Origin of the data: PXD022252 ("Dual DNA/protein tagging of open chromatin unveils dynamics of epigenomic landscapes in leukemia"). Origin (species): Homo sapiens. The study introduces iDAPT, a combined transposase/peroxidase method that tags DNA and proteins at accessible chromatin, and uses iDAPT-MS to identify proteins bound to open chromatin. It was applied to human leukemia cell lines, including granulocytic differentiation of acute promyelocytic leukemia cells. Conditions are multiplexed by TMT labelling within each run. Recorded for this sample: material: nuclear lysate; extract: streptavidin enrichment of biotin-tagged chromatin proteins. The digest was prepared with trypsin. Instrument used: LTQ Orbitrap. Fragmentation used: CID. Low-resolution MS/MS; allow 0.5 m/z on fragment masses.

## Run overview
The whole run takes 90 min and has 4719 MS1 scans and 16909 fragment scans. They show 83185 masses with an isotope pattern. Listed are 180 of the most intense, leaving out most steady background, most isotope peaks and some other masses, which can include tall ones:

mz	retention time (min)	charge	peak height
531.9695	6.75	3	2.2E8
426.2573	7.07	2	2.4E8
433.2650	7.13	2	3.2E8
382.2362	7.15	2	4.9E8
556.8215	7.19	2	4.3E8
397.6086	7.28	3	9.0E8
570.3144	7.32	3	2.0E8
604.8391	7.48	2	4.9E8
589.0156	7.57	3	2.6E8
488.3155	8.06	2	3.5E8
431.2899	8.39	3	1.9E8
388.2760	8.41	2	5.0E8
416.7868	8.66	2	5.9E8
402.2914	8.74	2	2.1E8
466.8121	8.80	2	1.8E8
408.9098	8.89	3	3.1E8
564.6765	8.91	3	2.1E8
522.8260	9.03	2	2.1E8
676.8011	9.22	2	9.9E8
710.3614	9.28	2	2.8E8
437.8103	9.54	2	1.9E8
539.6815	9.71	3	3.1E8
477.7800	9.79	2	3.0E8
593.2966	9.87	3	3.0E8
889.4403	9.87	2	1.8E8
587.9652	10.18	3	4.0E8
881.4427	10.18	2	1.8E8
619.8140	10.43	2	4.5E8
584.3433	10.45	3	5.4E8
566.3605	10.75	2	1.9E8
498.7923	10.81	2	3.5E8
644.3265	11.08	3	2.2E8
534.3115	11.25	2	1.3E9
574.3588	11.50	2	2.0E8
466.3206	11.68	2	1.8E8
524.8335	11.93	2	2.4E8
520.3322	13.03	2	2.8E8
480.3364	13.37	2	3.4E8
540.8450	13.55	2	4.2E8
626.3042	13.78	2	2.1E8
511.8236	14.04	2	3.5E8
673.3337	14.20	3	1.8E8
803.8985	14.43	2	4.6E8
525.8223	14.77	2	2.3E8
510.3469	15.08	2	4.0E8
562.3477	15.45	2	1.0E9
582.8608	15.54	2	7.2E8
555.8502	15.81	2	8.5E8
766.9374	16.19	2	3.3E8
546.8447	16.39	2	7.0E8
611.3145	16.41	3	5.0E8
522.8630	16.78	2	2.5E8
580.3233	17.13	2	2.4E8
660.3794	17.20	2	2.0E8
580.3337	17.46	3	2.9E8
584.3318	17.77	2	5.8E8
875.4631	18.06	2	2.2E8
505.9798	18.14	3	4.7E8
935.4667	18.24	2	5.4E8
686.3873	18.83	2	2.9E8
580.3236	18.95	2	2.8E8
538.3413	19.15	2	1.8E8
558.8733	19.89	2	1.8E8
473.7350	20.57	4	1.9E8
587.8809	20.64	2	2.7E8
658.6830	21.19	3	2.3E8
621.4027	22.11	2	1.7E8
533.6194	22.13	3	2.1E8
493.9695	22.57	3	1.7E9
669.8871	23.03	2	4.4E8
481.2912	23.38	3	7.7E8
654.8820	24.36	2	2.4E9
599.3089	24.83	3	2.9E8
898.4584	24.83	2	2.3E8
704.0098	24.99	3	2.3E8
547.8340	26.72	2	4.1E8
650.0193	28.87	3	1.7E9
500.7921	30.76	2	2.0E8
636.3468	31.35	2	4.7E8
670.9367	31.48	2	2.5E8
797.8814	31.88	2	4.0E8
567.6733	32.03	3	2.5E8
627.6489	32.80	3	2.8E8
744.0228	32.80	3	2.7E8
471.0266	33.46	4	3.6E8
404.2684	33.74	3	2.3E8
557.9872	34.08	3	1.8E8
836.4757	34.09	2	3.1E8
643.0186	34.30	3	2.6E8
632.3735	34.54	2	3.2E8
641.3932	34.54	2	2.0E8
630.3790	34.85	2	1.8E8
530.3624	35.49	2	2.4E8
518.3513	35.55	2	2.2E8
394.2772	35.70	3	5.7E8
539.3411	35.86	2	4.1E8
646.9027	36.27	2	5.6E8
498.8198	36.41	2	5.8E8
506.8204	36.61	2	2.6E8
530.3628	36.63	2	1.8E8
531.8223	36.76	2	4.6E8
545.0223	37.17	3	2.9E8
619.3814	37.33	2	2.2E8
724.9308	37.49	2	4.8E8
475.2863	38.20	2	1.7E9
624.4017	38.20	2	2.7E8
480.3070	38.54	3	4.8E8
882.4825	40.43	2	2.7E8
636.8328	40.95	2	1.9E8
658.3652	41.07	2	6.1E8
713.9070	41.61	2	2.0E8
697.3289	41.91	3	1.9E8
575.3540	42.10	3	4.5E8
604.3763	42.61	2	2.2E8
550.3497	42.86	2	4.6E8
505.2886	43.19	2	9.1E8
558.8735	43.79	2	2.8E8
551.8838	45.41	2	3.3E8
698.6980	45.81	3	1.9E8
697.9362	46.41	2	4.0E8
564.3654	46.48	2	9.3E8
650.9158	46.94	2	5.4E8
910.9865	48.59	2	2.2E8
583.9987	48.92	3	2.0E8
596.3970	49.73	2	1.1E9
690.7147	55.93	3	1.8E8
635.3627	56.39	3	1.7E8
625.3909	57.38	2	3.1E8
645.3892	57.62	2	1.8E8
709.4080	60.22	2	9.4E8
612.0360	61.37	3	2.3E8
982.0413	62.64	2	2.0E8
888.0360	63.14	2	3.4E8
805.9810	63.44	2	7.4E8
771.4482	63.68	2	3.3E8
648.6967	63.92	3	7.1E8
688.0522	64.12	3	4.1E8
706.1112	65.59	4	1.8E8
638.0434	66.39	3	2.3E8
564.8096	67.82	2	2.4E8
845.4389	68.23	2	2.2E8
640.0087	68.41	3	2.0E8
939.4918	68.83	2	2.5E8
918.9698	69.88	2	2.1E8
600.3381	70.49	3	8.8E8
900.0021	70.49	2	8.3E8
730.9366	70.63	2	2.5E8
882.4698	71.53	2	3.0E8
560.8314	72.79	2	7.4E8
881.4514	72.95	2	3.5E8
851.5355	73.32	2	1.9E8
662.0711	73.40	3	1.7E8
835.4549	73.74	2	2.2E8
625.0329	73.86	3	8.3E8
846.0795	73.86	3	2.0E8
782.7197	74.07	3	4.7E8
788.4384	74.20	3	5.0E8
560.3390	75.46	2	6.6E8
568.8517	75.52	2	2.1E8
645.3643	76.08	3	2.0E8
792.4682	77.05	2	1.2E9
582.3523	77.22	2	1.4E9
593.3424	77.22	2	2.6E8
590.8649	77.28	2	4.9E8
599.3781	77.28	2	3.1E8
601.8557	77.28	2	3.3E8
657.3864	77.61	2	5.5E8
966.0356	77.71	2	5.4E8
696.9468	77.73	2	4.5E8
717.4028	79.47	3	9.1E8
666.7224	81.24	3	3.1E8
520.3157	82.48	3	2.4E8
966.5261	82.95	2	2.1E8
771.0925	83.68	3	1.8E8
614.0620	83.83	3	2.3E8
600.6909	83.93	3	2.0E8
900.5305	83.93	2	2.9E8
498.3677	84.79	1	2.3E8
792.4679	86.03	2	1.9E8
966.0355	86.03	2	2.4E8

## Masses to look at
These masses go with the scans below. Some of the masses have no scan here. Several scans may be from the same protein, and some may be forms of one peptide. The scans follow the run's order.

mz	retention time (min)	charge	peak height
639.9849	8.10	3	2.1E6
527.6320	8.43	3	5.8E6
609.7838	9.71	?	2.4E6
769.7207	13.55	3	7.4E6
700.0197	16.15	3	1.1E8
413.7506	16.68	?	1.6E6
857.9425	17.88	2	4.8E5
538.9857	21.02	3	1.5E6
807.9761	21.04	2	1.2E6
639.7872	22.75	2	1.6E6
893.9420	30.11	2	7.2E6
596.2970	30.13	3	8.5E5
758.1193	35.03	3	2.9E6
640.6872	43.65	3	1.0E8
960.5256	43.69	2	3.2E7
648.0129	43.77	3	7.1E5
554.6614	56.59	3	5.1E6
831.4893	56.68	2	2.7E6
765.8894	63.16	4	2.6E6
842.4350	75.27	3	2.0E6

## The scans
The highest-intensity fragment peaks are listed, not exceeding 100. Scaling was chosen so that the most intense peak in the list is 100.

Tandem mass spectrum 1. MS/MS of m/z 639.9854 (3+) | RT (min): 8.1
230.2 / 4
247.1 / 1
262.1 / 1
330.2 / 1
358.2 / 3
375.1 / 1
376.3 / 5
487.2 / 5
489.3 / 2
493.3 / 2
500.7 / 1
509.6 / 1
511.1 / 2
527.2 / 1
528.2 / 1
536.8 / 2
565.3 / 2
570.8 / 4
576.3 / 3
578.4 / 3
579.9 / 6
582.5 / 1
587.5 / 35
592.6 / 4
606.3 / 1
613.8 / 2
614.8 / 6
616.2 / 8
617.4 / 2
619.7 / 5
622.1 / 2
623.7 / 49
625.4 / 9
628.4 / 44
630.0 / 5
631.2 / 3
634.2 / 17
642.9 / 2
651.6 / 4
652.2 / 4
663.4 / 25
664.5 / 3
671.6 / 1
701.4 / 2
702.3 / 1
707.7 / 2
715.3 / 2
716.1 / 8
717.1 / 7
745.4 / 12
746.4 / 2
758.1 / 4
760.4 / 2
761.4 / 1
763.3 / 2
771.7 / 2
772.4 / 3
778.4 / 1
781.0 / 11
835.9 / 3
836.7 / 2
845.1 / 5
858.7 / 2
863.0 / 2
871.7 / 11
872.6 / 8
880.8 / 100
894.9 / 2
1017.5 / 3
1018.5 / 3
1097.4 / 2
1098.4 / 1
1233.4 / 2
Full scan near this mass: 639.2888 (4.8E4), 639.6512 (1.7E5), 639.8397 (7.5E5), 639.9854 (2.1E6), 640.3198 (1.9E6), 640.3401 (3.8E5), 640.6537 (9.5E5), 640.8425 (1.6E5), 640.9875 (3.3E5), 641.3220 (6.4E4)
Explained peaks:
| m/z | ion |
|---|---|
| 376.3 | y(1) |
| 536.8 | y(8)^2 |
| 576.3 | y(3) |
| 587.5 | y(9)^2 |
| 616.2 | b(3) |
| 628.4 | b(9)^2 |
| 634.2 | prec-18^3 |
| 663.4 | y(4) |
| 664.5 | y(4)+i |
| 715.3 | b(11)^2 |
| 745.4 | b(4) |
| 746.4 | b(4)+i |
| 781.0 | y(12)^2 |
Candidates:
- [+229.1629]-QEEETSGQDSSLK[+229.1629] with a sodium ion in place of a proton (+21.982 Da) (unlocalised), probability 0.90
From: Protein SCAF11 (SCAF11, Q99590)

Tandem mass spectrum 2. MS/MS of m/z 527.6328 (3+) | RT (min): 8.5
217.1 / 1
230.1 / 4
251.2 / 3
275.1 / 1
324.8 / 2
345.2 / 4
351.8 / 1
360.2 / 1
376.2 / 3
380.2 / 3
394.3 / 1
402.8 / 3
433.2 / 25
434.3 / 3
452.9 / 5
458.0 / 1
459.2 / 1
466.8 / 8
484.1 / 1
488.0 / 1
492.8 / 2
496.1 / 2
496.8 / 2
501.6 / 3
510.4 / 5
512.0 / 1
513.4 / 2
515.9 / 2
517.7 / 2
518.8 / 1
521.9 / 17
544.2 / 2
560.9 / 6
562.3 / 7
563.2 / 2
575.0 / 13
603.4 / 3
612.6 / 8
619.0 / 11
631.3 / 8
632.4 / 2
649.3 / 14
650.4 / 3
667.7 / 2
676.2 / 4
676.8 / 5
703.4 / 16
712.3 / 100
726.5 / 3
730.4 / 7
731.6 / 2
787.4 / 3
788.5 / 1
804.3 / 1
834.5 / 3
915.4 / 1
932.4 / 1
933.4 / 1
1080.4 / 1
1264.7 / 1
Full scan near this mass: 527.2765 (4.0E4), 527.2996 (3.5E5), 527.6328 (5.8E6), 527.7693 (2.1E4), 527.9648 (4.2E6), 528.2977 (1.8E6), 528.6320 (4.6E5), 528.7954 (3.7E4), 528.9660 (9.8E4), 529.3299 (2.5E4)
Explained peaks:
| m/z | ion |
|---|---|
| 251.2 | b(2)^2 |
| 345.2 | b(1) |
| 376.2 | y(1) |
| 380.2 | y(5)-18^2 |
| 402.8 | b(5)^2 |
| 433.2 | y(2) |
| 434.3 | y(2)+i |
| 466.8 | b(6)^2 |
| 510.4 | b(7)^2 |
| 521.9 | prec-18^3 |
| 544.2 | y(3)-18 |
| 562.3 | y(3) |
| 563.2 | y(3)+i |
| 575.0 | b(8)^2 |
| 603.4 | b(9)^2 |
| 619.0 | y(9)^2 |
| 649.3 | y(4) |
| 650.4 | y(4)+i |
| 730.4 | b(4)-17 |
| 787.4 | b(5)-17 |
| 788.5 | b(5)-17+i |
| 834.5 | y(6) |
| 932.4 | b(6) |
Candidates:
- [+229.1629]-DRFVGQSEGK[+229.1629], probability 0.99
From: SAFB-like transcription modulator (SLTM, Q9NWH9)

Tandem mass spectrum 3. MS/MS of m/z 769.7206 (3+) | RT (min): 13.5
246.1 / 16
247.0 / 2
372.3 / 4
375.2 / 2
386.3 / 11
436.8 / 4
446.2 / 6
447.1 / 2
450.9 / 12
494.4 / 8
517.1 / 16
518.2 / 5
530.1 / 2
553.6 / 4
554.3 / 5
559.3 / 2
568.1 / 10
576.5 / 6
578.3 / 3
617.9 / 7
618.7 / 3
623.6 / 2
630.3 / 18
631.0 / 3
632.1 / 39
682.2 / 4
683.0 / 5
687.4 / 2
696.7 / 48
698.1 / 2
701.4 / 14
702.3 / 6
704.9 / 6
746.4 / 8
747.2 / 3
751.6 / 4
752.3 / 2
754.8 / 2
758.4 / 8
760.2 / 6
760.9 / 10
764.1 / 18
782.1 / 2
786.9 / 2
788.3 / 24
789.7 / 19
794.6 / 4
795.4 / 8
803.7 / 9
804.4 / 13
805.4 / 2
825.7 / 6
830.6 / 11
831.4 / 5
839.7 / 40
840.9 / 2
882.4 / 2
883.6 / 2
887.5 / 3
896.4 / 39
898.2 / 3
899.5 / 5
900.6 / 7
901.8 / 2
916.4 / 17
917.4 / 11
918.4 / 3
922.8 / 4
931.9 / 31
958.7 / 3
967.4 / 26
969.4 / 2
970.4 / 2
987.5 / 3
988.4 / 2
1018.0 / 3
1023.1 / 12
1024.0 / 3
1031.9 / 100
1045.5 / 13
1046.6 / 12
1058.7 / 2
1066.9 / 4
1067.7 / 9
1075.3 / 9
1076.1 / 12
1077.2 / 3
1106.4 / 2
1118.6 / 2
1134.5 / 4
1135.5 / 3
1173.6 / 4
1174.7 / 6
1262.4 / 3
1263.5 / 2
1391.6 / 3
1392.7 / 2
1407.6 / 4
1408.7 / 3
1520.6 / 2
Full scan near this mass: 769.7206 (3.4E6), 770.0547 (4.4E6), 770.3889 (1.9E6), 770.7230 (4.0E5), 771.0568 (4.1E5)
Explained peaks:
| m/z | ion |
|---|---|
| 246.1 | y(2) |
| 375.2 | y(3) |
| 386.3 | b(1) |
| 446.2 | y(4) |
| 447.1 | y(4)+i |
| 450.9 | b(5)^2 |
| 494.4 | b(6)^2 |
| 517.1 | y(5) |
| 518.2 | y(5)+i |
| 568.1 | b(7)^2 |
| 630.3 | y(6) |
| 632.1 | b(8)^2 |
| 696.7 | b(9)^2 |
| 701.4 | y(7) |
| 702.3 | y(7)+i |
| 788.3 | y(8) |
| 803.7 | b(11)^2 |
| 830.6 | b(12)-18^2 |
| 839.7 | b(12)^2 |
| 896.4 | b(13)^2 |
| 899.5 | y(9)-17 |
| 916.4 | y(9) |
| 917.4 | y(9)+i |
| 931.9 | b(14)^2 |
| 967.4 | b(15)^2 |
| 970.4 | b(6)-17 |
| 987.5 | b(6) |
| 988.4 | b(6)+i |
| 1031.9 | b(16)^2 |
| 1045.5 | y(10) |
| 1066.9 | b(17)^2 |
| 1134.5 | b(7) |
| 1135.5 | b(7)+i |
| 1173.6 | y(11) |
| 1391.6 | b(9) |
| 1392.7 | b(9)+i |
| 1407.6 | y(13) |
| 1408.7 | y(13)+i |
Candidates:
- [+229.1629]-RQQEESFQEQSALAAEAR, probability 0.99
From: tRNA-splicing endonuclease subunit Sen34 (TSEN34, Q9BSV6)

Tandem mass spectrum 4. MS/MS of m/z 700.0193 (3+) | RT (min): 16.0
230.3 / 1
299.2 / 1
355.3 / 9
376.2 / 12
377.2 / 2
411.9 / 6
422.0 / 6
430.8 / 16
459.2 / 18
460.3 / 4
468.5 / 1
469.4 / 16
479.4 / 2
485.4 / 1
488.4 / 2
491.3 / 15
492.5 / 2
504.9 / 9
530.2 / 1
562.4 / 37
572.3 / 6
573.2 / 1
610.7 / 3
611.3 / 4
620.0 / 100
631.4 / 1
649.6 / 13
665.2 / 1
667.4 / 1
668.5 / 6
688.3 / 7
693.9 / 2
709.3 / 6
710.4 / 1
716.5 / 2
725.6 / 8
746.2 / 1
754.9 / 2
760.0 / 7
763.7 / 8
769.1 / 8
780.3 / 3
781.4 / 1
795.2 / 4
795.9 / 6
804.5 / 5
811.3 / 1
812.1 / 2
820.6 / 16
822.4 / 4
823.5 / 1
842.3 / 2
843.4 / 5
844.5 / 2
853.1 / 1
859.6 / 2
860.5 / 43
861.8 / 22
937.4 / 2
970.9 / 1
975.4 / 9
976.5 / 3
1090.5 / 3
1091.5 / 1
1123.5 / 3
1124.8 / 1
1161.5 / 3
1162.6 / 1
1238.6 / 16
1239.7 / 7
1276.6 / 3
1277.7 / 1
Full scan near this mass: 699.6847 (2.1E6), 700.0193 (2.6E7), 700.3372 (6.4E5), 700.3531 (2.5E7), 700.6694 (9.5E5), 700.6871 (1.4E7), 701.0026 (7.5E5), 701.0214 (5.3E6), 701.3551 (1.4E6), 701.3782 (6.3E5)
Explained peaks:
| m/z | ion |
|---|---|
| 355.3 | b(4)^2 |
| 376.2 | y(1) |
| 377.2 | y(1)+i |
| 411.9 | b(5)^2 |
| 430.8 | y(6)^2 |
| 459.2 | b(2) |
| 460.3 | b(2)+i |
| 469.4 | b(6)^2 |
| 491.3 | y(2) |
| 492.5 | y(2)+i |
| 504.9 | b(7)^2 |
| 562.4 | y(3) |
| 620.0 | b(9)^2 |
| 649.6 | y(4) |
| 668.5 | b(10)^2 |
| 709.3 | b(4) |
| 710.4 | b(4)+i |
| 725.6 | b(11)^2 |
| 760.0 | b(12)-18^2 |
| 763.7 | y(12)^2 |
| 769.1 | b(12)^2 |
| 820.6 | y(13)^2 |
| 822.4 | b(5) |
| 823.5 | b(5)+i |
| 843.4 | y(6)-17 |
| 844.5 | y(6)-17+i |
| 860.5 | y(6) |
| 861.8 | b(14)^2 |
| 975.4 | y(7) |
| 976.5 | y(7)+i |
| 1090.5 | y(8) |
| 1091.5 | y(8)+i |
| 1123.5 | b(8) |
| 1161.5 | y(9) |
| 1162.6 | y(9)+i |
| 1238.6 | b(9) |
| 1239.7 | b(9)+i |
| 1276.6 | y(10) |
| 1277.7 | y(10)+i |
Candidates:
- [+229.1629]-NDIHLDADDPNSADK[+229.1629], probability 0.99
From: Protein SCAF11 (SCAF11, Q99590)

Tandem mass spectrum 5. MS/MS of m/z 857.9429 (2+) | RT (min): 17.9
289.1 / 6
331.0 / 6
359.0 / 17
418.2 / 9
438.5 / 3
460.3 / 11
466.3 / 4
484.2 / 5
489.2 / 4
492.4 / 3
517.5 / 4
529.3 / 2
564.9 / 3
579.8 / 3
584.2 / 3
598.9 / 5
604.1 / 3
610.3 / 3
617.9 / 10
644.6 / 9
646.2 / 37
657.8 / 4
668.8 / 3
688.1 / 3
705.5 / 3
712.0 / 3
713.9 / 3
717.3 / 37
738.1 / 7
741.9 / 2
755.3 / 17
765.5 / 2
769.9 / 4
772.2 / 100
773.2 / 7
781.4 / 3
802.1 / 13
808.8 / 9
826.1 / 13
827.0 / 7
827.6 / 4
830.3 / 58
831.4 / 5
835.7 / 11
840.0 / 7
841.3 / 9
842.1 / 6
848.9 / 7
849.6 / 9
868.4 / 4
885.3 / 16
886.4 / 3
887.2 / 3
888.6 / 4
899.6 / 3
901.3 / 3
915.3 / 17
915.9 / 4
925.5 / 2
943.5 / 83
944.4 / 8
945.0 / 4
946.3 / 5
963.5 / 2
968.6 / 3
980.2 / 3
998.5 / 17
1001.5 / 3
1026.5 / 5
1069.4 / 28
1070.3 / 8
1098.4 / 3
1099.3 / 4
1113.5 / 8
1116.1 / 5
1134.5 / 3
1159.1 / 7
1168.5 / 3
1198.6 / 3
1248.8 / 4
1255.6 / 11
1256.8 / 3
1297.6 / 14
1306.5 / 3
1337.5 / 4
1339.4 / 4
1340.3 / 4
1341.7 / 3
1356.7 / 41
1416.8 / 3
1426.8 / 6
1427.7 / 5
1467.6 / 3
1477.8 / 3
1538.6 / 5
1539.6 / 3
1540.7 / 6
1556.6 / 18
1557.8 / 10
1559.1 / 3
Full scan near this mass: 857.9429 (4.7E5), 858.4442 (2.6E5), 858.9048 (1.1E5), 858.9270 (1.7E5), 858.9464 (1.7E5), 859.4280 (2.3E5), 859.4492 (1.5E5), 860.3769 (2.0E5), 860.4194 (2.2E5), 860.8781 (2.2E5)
Explained peaks:
| m/z | ion |
|---|---|
| 289.1 | y(2) |
| 331.0 | a(1) |
| 359.0 | b(1) |
| 418.2 | y(3) |
| 460.3 | b(2) |
| 489.2 | a(3) |
| 646.2 | b(4) |
| 717.3 | b(5) |
| 755.3 | y(6)-17 |
| 772.2 | y(6) |
| 773.2 | y(6)+i |
| 830.3 | b(6) |
| 831.4 | b(6)+i |
| 868.4 | y(7)-17 |
| 885.3 | y(7) |
| 886.4 | y(7)+i |
| 925.5 | b(7)-18 |
| 943.5 | b(7) |
| 944.4 | b(7)+i |
| 998.5 | y(8) |
| 1069.4 | y(9) |
| 1070.3 | y(9)+i |
| 1168.5 | b(9) |
| 1198.6 | y(10) |
| 1255.6 | y(11) |
| 1297.6 | b(10) |
| 1356.7 | y(12) |
| 1426.8 | b(11) |
| 1427.7 | b(11)+i |
| 1540.7 | b(12) |
Candidates:
- [+229.1629]-ETGEALLPQEENR, probability 0.99
From: Histone acetyltransferase KAT6B (KAT6B, Q8WYB5)

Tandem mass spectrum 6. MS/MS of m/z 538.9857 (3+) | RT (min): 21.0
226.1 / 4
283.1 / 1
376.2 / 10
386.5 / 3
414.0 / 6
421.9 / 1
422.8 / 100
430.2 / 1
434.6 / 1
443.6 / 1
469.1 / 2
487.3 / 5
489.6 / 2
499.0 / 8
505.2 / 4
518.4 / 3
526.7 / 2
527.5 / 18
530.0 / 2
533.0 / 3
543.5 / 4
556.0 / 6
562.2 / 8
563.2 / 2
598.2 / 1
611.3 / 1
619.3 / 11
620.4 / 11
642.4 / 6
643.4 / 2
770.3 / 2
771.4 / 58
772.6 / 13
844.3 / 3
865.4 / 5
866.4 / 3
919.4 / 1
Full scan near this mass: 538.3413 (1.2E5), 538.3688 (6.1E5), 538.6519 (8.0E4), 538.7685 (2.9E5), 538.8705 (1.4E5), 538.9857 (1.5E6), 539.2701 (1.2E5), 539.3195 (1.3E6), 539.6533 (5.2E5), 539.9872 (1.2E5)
Explained peaks:
| m/z | ion |
|---|---|
| 376.2 | y(1) |
| 386.5 | b(5)^2 |
| 422.8 | y(6)^2 |
| 430.2 | b(2) |
| 499.0 | b(7)^2 |
| 505.2 | y(2) |
| 518.4 | b(8)-18^2 |
| 527.5 | b(8)^2 |
| 533.0 | prec-18^3 |
| 543.5 | b(3) |
| 556.0 | b(9)^2 |
| 562.2 | y(3) |
| 563.2 | y(3)+i |
| 619.3 | y(4) |
| 642.4 | b(4) |
| 643.4 | b(4)+i |
| 771.4 | b(5) |
| 772.6 | b(5)+i |
| 844.3 | y(6) |
Candidates:
- [+229.1629]-TVIVEPQGGEK[+229.1629], probability 0.99
From: Fanconi anemia group J protein (BRIP1, Q9BX63)

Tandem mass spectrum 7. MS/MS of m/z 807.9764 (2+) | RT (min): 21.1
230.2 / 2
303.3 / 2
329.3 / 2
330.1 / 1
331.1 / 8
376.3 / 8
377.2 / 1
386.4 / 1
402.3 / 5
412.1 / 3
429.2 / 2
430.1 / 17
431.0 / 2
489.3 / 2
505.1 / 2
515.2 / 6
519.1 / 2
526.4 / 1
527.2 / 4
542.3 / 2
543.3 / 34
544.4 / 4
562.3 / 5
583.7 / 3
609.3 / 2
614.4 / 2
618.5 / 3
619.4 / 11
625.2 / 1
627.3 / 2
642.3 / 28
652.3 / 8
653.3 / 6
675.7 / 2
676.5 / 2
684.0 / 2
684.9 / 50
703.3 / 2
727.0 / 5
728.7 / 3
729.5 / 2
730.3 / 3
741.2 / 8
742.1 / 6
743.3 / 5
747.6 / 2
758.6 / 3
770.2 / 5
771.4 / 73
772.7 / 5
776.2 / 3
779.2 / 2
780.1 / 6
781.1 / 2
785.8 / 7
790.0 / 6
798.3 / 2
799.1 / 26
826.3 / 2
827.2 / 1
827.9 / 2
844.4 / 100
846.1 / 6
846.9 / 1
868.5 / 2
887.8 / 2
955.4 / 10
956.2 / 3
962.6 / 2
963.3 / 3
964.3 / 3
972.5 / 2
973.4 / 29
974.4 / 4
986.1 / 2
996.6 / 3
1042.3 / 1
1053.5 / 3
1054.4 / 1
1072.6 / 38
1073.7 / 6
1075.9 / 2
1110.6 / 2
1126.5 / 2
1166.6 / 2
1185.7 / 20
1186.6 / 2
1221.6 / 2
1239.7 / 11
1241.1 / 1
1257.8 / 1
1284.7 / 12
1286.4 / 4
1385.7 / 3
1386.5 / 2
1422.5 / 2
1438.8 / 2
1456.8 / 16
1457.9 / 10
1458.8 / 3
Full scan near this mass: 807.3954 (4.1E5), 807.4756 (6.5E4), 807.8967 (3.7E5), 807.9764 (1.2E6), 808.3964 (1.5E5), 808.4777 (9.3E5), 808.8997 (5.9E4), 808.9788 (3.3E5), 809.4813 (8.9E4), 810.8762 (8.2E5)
Same neutral mass as scan 6, in a different charge state and at about the same time. Recurring here: that scan's b(2), b(3), b(4), b(5), y(1), y(3), y(4) and y(6).
Explained peaks:
| m/z | ion |
|---|---|
| 303.3 | a(1) |
| 331.1 | b(1) |
| 376.3 | y(1) |
| 377.2 | y(1)+i |
| 402.3 | a(2) |
| 412.1 | b(2)-18 |
| 430.1 | b(2) |
| 431.0 | b(2)+i |
| 515.2 | a(3) |
| 543.3 | b(3) |
| 544.4 | b(3)+i |
| 562.3 | y(3) |
| 614.4 | a(4) |
| 619.4 | y(4) |
| 642.3 | b(4) |
| 730.3 | y(5)-17 |
| 771.4 | b(5) |
| 799.1 | prec-18^2 |
| 844.4 | y(6) |
| 868.5 | b(6) |
| 955.4 | y(7)-18 |
| 956.2 | y(7)-18+i |
| 973.4 | y(7) |
| 974.4 | y(7)+i |
| 996.6 | b(7) |
| 1053.5 | b(8) |
| 1054.4 | b(8)+i |
| 1072.6 | y(8) |
| 1073.7 | y(8)+i |
| 1110.6 | b(9) |
| 1185.7 | y(9) |
| 1186.6 | y(9)+i |
| 1239.7 | b(10) |
| 1284.7 | y(10) |
Candidates:
- [+229.1629]-TVIVEPQGGEK[+229.1629], probability 0.99
From: Fanconi anemia group J protein (BRIP1, Q9BX63)

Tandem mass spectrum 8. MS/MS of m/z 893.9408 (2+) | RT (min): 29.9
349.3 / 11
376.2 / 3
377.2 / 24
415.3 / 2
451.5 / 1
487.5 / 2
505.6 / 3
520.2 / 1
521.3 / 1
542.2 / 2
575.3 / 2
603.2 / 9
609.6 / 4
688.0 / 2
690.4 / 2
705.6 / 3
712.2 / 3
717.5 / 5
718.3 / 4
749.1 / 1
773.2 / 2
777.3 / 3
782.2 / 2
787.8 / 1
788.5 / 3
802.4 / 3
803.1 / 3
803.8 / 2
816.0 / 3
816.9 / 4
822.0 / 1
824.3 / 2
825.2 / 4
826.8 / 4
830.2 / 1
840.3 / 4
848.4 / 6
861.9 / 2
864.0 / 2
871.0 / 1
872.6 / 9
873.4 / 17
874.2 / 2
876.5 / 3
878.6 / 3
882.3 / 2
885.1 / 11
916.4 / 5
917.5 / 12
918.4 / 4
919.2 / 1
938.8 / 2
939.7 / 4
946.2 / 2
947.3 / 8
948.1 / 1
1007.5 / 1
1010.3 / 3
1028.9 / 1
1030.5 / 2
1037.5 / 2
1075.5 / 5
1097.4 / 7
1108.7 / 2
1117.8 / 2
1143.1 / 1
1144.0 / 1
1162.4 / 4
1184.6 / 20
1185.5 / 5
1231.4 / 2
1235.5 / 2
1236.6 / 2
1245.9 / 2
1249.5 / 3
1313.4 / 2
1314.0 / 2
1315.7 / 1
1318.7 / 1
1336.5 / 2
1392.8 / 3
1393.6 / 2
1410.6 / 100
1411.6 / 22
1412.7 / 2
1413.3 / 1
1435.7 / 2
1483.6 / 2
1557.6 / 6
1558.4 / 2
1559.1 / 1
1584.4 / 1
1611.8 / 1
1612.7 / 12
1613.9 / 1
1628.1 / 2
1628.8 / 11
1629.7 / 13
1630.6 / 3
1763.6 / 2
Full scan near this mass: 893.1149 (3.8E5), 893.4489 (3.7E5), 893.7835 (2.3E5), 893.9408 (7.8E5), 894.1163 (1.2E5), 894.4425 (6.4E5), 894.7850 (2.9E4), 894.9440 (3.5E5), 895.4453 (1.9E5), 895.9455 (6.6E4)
Explained peaks:
| m/z | ion |
|---|---|
| 349.3 | a(1) |
| 377.2 | b(1) |
| 505.6 | y(9)^2 |
| 603.2 | b(3) |
| 712.2 | y(6) |
| 777.3 | b(5) |
| 840.3 | y(7) |
| 848.4 | b(6) |
| 885.1 | prec-18^2 |
| 1010.3 | y(9) |
| 1075.5 | b(8) |
| 1097.4 | y(10) |
| 1162.4 | b(9) |
| 1184.6 | y(11) |
| 1185.5 | y(11)+i |
| 1249.5 | b(10) |
| 1410.6 | y(13) |
| 1411.6 | y(13)+i |
| 1483.6 | b(12) |
| 1612.7 | b(13) |
| 1613.9 | b(13)+i |
Candidates:
- [+229.1629]-FPESSAVQSSSFER, probability 0.99
From: SAFB-like transcription modulator (SLTM, Q9NWH9)

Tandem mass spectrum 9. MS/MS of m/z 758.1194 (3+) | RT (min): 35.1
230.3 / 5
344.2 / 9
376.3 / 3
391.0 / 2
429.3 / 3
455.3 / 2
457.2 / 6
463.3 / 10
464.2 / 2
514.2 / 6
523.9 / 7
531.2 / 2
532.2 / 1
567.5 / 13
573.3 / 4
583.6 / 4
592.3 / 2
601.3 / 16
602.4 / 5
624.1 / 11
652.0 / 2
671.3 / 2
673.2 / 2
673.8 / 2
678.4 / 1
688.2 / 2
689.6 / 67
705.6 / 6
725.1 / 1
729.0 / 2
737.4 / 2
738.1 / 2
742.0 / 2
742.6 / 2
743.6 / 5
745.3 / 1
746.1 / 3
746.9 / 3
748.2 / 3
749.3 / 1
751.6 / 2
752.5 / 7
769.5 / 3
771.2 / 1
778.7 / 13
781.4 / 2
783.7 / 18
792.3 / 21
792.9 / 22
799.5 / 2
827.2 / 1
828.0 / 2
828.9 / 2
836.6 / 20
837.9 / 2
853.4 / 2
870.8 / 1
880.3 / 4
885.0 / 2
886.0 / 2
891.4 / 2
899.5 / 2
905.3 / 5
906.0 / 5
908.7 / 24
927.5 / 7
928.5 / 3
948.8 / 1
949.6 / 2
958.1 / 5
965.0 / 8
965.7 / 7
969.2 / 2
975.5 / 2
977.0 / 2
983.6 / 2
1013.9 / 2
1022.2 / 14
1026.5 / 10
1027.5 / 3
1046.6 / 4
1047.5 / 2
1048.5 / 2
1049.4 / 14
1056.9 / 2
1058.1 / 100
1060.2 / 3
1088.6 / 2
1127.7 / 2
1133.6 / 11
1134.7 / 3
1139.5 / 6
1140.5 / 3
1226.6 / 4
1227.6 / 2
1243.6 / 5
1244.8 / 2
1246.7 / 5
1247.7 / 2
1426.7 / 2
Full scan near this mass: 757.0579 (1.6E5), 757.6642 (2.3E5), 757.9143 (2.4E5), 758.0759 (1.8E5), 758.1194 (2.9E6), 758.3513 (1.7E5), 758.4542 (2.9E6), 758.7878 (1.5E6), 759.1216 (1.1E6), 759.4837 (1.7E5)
Explained peaks:
| m/z | ion |
|---|---|
| 344.2 | b(1) |
| 376.3 | y(1) |
| 429.3 | a(2) |
| 455.3 | b(7)-18^2 |
| 457.2 | b(2) |
| 463.3 | y(2) |
| 523.9 | y(5)^2 |
| 567.5 | y(6)^2 |
| 573.3 | a(4) |
| 592.3 | y(3) |
| 601.3 | b(4) |
| 602.4 | b(4)+i |
| 624.1 | y(7)^2 |
| 671.3 | y(4)-18 |
| 689.6 | y(4) |
| 783.7 | b(11)-18^2 |
| 792.9 | b(11)^2 |
| 836.6 | y(11)^2 |
| 908.7 | y(13)^2 |
| 927.5 | b(7) |
| 928.5 | b(7)+i |
| 965.0 | y(14)^2 |
| 1026.5 | b(8) |
| 1027.5 | b(8)+i |
| 1046.6 | y(5) |
| 1047.5 | y(5)+i |
| 1133.6 | y(6) |
| 1134.7 | y(6)+i |
| 1139.5 | b(9) |
| 1140.5 | b(9)+i |
| 1226.6 | b(10) |
| 1227.6 | b(10)+i |
| 1246.7 | y(7) |
| 1247.7 | y(7)+i |
Candidates:
- [+229.1629]-NLGSPTQVISK[+229.1629]PESK[+229.1629], probability 0.99
From: TERF1-interacting nuclear factor 2 (TINF2, Q9BSI4)

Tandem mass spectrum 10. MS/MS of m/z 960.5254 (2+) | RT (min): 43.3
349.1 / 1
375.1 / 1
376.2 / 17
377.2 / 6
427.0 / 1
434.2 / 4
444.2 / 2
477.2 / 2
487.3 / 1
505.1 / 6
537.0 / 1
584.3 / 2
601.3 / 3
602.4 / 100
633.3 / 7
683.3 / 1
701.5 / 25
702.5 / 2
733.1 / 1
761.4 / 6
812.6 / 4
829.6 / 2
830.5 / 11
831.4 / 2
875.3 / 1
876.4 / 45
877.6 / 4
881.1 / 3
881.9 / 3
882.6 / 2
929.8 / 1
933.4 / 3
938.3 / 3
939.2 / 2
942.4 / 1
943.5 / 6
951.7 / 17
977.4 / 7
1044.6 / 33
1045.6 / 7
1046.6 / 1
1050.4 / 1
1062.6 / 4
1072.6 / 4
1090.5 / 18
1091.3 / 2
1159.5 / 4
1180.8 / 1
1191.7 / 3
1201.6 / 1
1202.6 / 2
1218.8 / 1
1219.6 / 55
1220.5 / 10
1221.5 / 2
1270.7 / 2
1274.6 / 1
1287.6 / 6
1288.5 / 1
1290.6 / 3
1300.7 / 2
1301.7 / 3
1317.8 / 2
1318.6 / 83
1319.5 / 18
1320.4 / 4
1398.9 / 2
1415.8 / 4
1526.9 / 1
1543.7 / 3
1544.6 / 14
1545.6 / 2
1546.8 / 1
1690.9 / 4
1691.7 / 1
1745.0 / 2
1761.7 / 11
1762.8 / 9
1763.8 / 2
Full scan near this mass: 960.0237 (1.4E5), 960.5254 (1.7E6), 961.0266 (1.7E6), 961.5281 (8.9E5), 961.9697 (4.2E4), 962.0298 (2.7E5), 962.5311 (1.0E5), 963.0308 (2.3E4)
Explained peaks:
| m/z | ion |
|---|---|
| 376.2 | y(1) |
| 377.2 | b(1) |
| 434.2 | b(2) |
| 477.2 | a(3) |
| 602.4 | y(3) |
| 633.3 | b(4) |
| 701.5 | y(4) |
| 702.5 | y(4)+i |
| 761.4 | b(5) |
| 830.5 | y(5) |
| 831.4 | y(5)+i |
| 876.4 | b(6) |
| 877.6 | b(6)+i |
| 943.5 | y(6) |
| 951.7 | prec-18^2 |
| 977.4 | b(7) |
| 1044.6 | y(7) |
| 1045.6 | y(7)+i |
| 1072.6 | b(8)-18 |
| 1090.5 | b(8) |
| 1091.3 | b(8)+i |
| 1159.5 | y(8) |
| 1202.6 | b(9)-17 |
| 1219.6 | b(9) |
| 1220.5 | b(9)+i |
| 1287.6 | y(9) |
| 1288.5 | y(9)+i |
| 1290.6 | a(10) |
| 1301.7 | b(10)-17 |
| 1318.6 | b(10) |
| 1319.5 | b(10)+i |
| 1543.7 | y(12) |
| 1544.6 | b(12) |
| 1545.6 | b(12)+i |
Candidates:
- [+229.1629]-FGAQQDTIEVPEK[+229.1629], probability 0.99
From: DNA replication licensing factor MCM2 (MCM2, P49736)

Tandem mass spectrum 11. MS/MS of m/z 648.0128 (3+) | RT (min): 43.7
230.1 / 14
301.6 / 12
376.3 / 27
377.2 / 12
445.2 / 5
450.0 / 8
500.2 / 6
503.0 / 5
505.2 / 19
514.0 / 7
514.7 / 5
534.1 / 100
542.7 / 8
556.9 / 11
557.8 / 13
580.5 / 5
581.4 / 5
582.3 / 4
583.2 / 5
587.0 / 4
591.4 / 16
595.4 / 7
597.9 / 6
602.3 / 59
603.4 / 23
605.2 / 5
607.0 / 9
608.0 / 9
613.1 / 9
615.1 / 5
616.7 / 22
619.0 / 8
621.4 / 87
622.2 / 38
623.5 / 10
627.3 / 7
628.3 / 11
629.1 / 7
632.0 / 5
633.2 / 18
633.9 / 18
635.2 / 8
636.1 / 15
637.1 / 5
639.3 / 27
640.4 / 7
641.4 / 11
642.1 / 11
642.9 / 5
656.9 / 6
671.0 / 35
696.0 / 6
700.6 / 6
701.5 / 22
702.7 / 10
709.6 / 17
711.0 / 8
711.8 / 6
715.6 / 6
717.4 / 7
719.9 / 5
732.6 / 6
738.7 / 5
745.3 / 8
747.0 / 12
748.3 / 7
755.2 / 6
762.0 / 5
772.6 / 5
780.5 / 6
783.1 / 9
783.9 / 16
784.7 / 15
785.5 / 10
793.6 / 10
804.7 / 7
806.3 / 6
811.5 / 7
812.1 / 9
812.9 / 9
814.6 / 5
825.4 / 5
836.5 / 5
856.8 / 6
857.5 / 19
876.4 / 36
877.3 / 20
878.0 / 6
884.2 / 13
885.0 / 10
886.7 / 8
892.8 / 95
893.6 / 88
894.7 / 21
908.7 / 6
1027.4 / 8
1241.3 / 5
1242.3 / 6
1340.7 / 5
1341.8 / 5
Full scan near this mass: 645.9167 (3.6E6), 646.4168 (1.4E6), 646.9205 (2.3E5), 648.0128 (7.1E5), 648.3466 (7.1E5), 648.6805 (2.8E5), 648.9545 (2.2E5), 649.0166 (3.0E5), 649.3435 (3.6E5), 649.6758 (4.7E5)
Explained peaks: none
Candidates: no peptide assigned

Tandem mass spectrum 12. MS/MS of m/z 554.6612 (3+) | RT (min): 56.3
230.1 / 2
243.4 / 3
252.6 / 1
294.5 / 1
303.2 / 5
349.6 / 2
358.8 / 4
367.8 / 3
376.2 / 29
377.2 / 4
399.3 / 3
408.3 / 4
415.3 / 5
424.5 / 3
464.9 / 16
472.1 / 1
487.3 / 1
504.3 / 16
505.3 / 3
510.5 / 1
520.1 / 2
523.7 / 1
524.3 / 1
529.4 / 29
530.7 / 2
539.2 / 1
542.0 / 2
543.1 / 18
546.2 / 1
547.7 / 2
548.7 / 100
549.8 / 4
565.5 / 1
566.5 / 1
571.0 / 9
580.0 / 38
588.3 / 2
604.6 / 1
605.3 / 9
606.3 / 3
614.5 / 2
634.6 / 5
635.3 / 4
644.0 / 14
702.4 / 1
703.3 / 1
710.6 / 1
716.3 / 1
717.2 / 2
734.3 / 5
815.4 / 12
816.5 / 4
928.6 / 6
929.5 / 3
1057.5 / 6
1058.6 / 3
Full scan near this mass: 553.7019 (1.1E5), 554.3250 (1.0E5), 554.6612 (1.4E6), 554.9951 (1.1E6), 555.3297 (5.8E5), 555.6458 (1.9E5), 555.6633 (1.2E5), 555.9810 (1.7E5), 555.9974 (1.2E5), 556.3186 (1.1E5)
Explained peaks:
| m/z | ion |
|---|---|
| 303.2 | y(3)^2 |
| 367.8 | y(4)^2 |
| 376.2 | y(1) |
| 377.2 | y(1)+i |
| 399.3 | b(5)-18^2 |
| 408.3 | b(5)^2 |
| 415.3 | y(5)-18^2 |
| 424.5 | y(5)^2 |
| 464.9 | b(6)^2 |
| 504.3 | y(2) |
| 505.3 | y(2)+i |
| 529.4 | b(7)^2 |
| 548.7 | prec-18^3 |
| 571.0 | b(8)-18^2 |
| 580.0 | b(8)^2 |
| 605.3 | y(3) |
| 606.3 | y(3)+i |
| 644.0 | b(9)^2 |
| 734.3 | y(4) |
| 815.4 | b(5) |
| 816.5 | b(5)+i |
| 928.6 | b(6) |
| 929.5 | b(6)+i |
| 1057.5 | b(7) |
| 1058.6 | b(7)+i |
Candidates:
- [+229.1629]-ELETILETQK[+229.1629], probability 0.99
From: Kinesin-like protein KIF20B (KIF20B, Q96Q89)

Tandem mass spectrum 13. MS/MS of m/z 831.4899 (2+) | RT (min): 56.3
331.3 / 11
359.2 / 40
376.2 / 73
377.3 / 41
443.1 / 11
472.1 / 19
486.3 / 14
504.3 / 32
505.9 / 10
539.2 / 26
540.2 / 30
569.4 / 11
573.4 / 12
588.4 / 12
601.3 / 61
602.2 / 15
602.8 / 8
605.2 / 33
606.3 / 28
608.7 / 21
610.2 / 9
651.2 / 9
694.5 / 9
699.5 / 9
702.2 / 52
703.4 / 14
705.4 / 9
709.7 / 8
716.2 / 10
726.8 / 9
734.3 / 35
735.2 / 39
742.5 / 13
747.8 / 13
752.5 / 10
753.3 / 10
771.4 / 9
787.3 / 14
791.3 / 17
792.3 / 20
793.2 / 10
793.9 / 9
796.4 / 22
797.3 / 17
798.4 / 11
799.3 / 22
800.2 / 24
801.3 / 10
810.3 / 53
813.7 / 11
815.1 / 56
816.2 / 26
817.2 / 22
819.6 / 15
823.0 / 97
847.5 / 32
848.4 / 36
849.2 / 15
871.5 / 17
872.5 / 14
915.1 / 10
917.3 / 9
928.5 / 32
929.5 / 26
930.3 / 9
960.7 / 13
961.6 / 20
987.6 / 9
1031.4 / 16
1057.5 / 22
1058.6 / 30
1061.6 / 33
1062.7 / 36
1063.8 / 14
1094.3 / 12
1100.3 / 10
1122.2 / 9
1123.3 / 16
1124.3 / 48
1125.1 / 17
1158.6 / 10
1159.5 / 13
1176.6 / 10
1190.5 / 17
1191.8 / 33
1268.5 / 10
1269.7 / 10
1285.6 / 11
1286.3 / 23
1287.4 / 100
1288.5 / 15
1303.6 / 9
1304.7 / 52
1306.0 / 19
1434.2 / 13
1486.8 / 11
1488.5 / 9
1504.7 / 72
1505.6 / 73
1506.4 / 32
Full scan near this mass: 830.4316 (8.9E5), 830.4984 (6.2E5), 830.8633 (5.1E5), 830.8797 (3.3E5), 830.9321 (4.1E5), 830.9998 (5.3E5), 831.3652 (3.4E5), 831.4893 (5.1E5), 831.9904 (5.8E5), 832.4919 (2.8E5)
The same neutral mass as scan 12, at another charge and at about the same time. Recurring here: that scan's b(6), b(7), y(1), y(2), y(3) and y(4).
Explained peaks:
| m/z | ion |
|---|---|
| 331.3 | a(1) |
| 359.2 | b(1) |
| 376.2 | y(1) |
| 472.1 | b(2) |
| 486.3 | y(2)-18 |
| 504.3 | y(2) |
| 573.4 | a(3) |
| 601.3 | b(3) |
| 602.2 | b(3)+i |
| 605.2 | y(3) |
| 702.2 | b(4) |
| 703.4 | b(4)+i |
| 734.3 | y(4) |
| 847.5 | y(5) |
| 928.5 | b(6) |
| 960.7 | y(6) |
| 1057.5 | b(7) |
| 1061.6 | y(7) |
| 1158.6 | b(8) |
| 1190.5 | y(8) |
| 1268.5 | b(9)-18 |
| 1303.6 | y(9) |
Candidates:
- [+229.1629]-ELETILETQK[+229.1629], probability 0.99
From: Kinesin-like protein KIF20B (KIF20B, Q96Q89)

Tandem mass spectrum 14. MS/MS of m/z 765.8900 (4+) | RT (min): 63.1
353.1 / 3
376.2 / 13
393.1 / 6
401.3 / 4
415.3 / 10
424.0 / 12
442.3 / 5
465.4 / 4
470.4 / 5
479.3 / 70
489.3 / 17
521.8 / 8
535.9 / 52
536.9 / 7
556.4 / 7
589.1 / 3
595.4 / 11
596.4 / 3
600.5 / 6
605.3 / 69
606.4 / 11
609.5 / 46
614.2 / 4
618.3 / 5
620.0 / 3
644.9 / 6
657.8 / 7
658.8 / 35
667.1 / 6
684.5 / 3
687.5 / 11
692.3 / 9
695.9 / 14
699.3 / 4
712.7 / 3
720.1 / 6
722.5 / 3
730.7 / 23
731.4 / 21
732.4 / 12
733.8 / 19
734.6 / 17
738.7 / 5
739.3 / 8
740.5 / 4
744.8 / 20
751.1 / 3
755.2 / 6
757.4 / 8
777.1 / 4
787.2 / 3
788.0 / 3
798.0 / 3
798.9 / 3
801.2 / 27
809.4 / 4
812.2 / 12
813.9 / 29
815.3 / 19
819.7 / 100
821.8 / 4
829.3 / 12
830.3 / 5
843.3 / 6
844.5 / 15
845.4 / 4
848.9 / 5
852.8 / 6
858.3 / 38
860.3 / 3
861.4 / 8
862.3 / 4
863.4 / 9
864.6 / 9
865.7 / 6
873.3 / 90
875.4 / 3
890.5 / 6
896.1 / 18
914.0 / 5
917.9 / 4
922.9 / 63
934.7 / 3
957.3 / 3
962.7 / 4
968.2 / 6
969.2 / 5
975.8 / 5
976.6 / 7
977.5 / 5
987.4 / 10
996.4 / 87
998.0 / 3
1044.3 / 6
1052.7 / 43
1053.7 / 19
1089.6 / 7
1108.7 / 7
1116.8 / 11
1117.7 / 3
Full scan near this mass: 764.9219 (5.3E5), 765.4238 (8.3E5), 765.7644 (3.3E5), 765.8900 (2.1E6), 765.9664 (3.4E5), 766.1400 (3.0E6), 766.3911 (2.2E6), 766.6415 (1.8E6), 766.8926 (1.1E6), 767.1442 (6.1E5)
Explained peaks:
| m/z | ion |
|---|---|
| 376.2 | y(1) |
| 393.1 | b(1) |
| 415.3 | b(5)^2 |
| 479.3 | b(6)^2 |
| 489.3 | y(2) |
| 535.9 | b(7)^2 |
| 605.3 | b(3) |
| 606.4 | b(3)+i |
| 609.5 | b(8)^2 |
| 618.3 | y(3) |
| 658.8 | b(9)^2 |
| 687.5 | b(10)^2 |
| 692.3 | b(4) |
| 744.8 | b(11)^2 or y(17)^3 |
| 801.2 | b(12)^2 or a(5) |
| 815.3 | b(19)^3 |
| 819.7 | y(19)^3 |
| 829.3 | b(5) |
| 830.3 | b(5)+i |
| 844.5 | y(12)^2 |
| 858.3 | b(20)^3 |
| 873.3 | y(13)^2 |
| 896.1 | b(21)^3 |
| 922.9 | y(14)^2 |
| 957.3 | b(6) |
| 996.4 | y(15)^2 |
| 1052.7 | y(16)^2 |
| 1116.8 | y(17)^2 |
Candidates:
- [+229.1629]-YPDSHQLFVGNLPHDIDENELK[+229.1629] with a sodium ion in place of a proton (+21.982 Da) (unlocalised), probability 0.90
From: Ras GTPase-activating protein-binding protein 2 (G3BP2, Q9UN86)

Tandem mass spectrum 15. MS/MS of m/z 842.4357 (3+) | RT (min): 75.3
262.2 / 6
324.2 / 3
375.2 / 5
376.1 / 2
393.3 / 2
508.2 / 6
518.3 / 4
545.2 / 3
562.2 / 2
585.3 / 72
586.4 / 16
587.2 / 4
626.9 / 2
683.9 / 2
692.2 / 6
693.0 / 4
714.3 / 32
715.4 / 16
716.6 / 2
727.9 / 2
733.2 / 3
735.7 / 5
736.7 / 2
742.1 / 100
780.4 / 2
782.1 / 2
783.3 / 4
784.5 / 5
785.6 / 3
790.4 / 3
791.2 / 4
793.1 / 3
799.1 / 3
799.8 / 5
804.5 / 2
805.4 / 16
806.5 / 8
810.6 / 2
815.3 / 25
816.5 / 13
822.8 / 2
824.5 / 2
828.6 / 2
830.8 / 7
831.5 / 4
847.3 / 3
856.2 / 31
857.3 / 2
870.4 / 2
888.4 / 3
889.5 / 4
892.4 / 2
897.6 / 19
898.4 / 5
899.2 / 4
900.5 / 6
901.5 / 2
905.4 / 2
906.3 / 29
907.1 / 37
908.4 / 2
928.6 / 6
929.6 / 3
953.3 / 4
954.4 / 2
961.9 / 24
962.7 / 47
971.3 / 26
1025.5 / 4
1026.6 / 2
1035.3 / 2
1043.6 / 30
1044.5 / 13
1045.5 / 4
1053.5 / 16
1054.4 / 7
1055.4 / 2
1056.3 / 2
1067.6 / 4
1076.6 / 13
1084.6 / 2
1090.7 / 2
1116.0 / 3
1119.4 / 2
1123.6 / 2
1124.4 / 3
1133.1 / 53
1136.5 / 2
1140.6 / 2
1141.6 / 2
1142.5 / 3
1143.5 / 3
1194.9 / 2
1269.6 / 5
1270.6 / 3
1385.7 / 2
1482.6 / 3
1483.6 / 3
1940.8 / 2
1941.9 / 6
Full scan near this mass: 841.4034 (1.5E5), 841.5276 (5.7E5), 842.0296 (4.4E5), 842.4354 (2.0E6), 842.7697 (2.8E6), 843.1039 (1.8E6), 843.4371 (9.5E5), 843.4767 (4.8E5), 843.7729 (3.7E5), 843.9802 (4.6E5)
Explained peaks:
| m/z | ion |
|---|---|
| 262.2 | y(2) |
| 375.2 | y(3) |
| 393.3 | b(1) |
| 508.2 | b(2) |
| 585.3 | y(5) |
| 586.4 | y(5)+i |
| 714.3 | y(6) |
| 715.4 | y(6)+i |
| 742.1 | b(11)^2 |
| 790.4 | b(12)-18^2 |
| 805.4 | b(5) |
| 806.5 | b(5)+i |
| 815.3 | y(7) |
| 816.5 | y(7)+i |
| 856.2 | b(13)^2 |
| 888.4 | b(6)-18 |
| 897.6 | b(14)-18^2 |
| 906.3 | b(6) or b(14)^2 |
| 928.6 | y(8) |
| 929.6 | y(8)+i |
| 961.9 | b(15)-18^2 |
| 971.3 | b(15)^2 |
| 1043.6 | y(9) |
| 1044.5 | y(9)+i |
| 1053.5 | b(7) |
| 1054.4 | b(7)+i |
| 1140.6 | b(8) |
| 1142.5 | y(10) |
| 1143.5 | y(10)+i |
| 1269.6 | b(9) |
| 1270.6 | b(9)+i |
| 1385.7 | y(12) |
| 1482.6 | b(11) |
| 1483.6 | b(11)+i |
| 1940.8 | b(15) |
Candidates:
- [+229.1629]-YDPSLTFSENVDLTEPIISR, probability 0.99
From: DNA replication licensing factor MCM2 (MCM2, P49736)

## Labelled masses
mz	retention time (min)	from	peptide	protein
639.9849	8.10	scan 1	[+229.1629]-QEEETSGQDSSLK[+229.1629] and a sodium ion in place of a proton (+21.982 Da), position not fixed by the fragments	SCAF11
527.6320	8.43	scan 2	[+229.1629]-DRFVGQSEGK[+229.1629]	SLTM
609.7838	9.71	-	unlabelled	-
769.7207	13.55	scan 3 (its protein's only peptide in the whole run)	[+229.1629]-RQQEESFQEQSALAAEAR	TSEN34 (rests on one peptide)
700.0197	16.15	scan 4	[+229.1629]-NDIHLDADDPNSADK[+229.1629]	SCAF11
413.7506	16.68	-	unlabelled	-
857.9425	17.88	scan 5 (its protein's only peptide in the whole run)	[+229.1629]-ETGEALLPQEENR	KAT6B (rests on one peptide)
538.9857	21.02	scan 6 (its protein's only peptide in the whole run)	[+229.1629]-TVIVEPQGGEK[+229.1629]	BRIP1 (rests on one peptide)
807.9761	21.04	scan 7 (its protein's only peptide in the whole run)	[+229.1629]-TVIVEPQGGEK[+229.1629]	BRIP1 (rests on one peptide)
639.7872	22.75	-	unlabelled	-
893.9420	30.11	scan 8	[+229.1629]-FPESSAVQSSSFER	SLTM
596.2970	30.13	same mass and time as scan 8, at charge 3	[+229.1629]-FPESSAVQSSSFER	SLTM
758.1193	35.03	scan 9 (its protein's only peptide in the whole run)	[+229.1629]-NLGSPTQVISK[+229.1629]PESK[+229.1629]	TINF2 (rests on one peptide)
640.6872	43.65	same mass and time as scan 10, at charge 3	[+229.1629]-FGAQQDTIEVPEK[+229.1629]	MCM2
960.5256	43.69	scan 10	[+229.1629]-FGAQQDTIEVPEK[+229.1629]	MCM2
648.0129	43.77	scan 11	unlabelled	-
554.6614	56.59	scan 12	[+229.1629]-ELETILETQK[+229.1629]	KIF20B
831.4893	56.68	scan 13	[+229.1629]-ELETILETQK[+229.1629]	KIF20B
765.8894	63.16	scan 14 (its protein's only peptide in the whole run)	[+229.1629]-YPDSHQLFVGNLPHDIDENELK[+229.1629], carrying a sodium ion in place of a proton (+21.982 Da) at an undetermined site	G3BP2 (rests on one peptide)
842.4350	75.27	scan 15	[+229.1629]-YDPSLTFSENVDLTEPIISR	MCM2

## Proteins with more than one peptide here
- Scans 1 and 4: 2 peptides of Protein SCAF11 (SCAF11, Q99590). These scans cover residues 1001-1015 and 1179-1191 of its 1463 residues.
- Scans 2 and 8: 2 peptides of SAFB-like transcription modulator (SLTM, Q9NWH9). These scans cover residues 779-792 and 794-803 of its 1034 residues.
- Scans 10 and 15: 2 peptides of DNA replication licensing factor MCM2 (MCM2, P49736). These scans cover residues 637-656 and 851-863 of its 904 residues.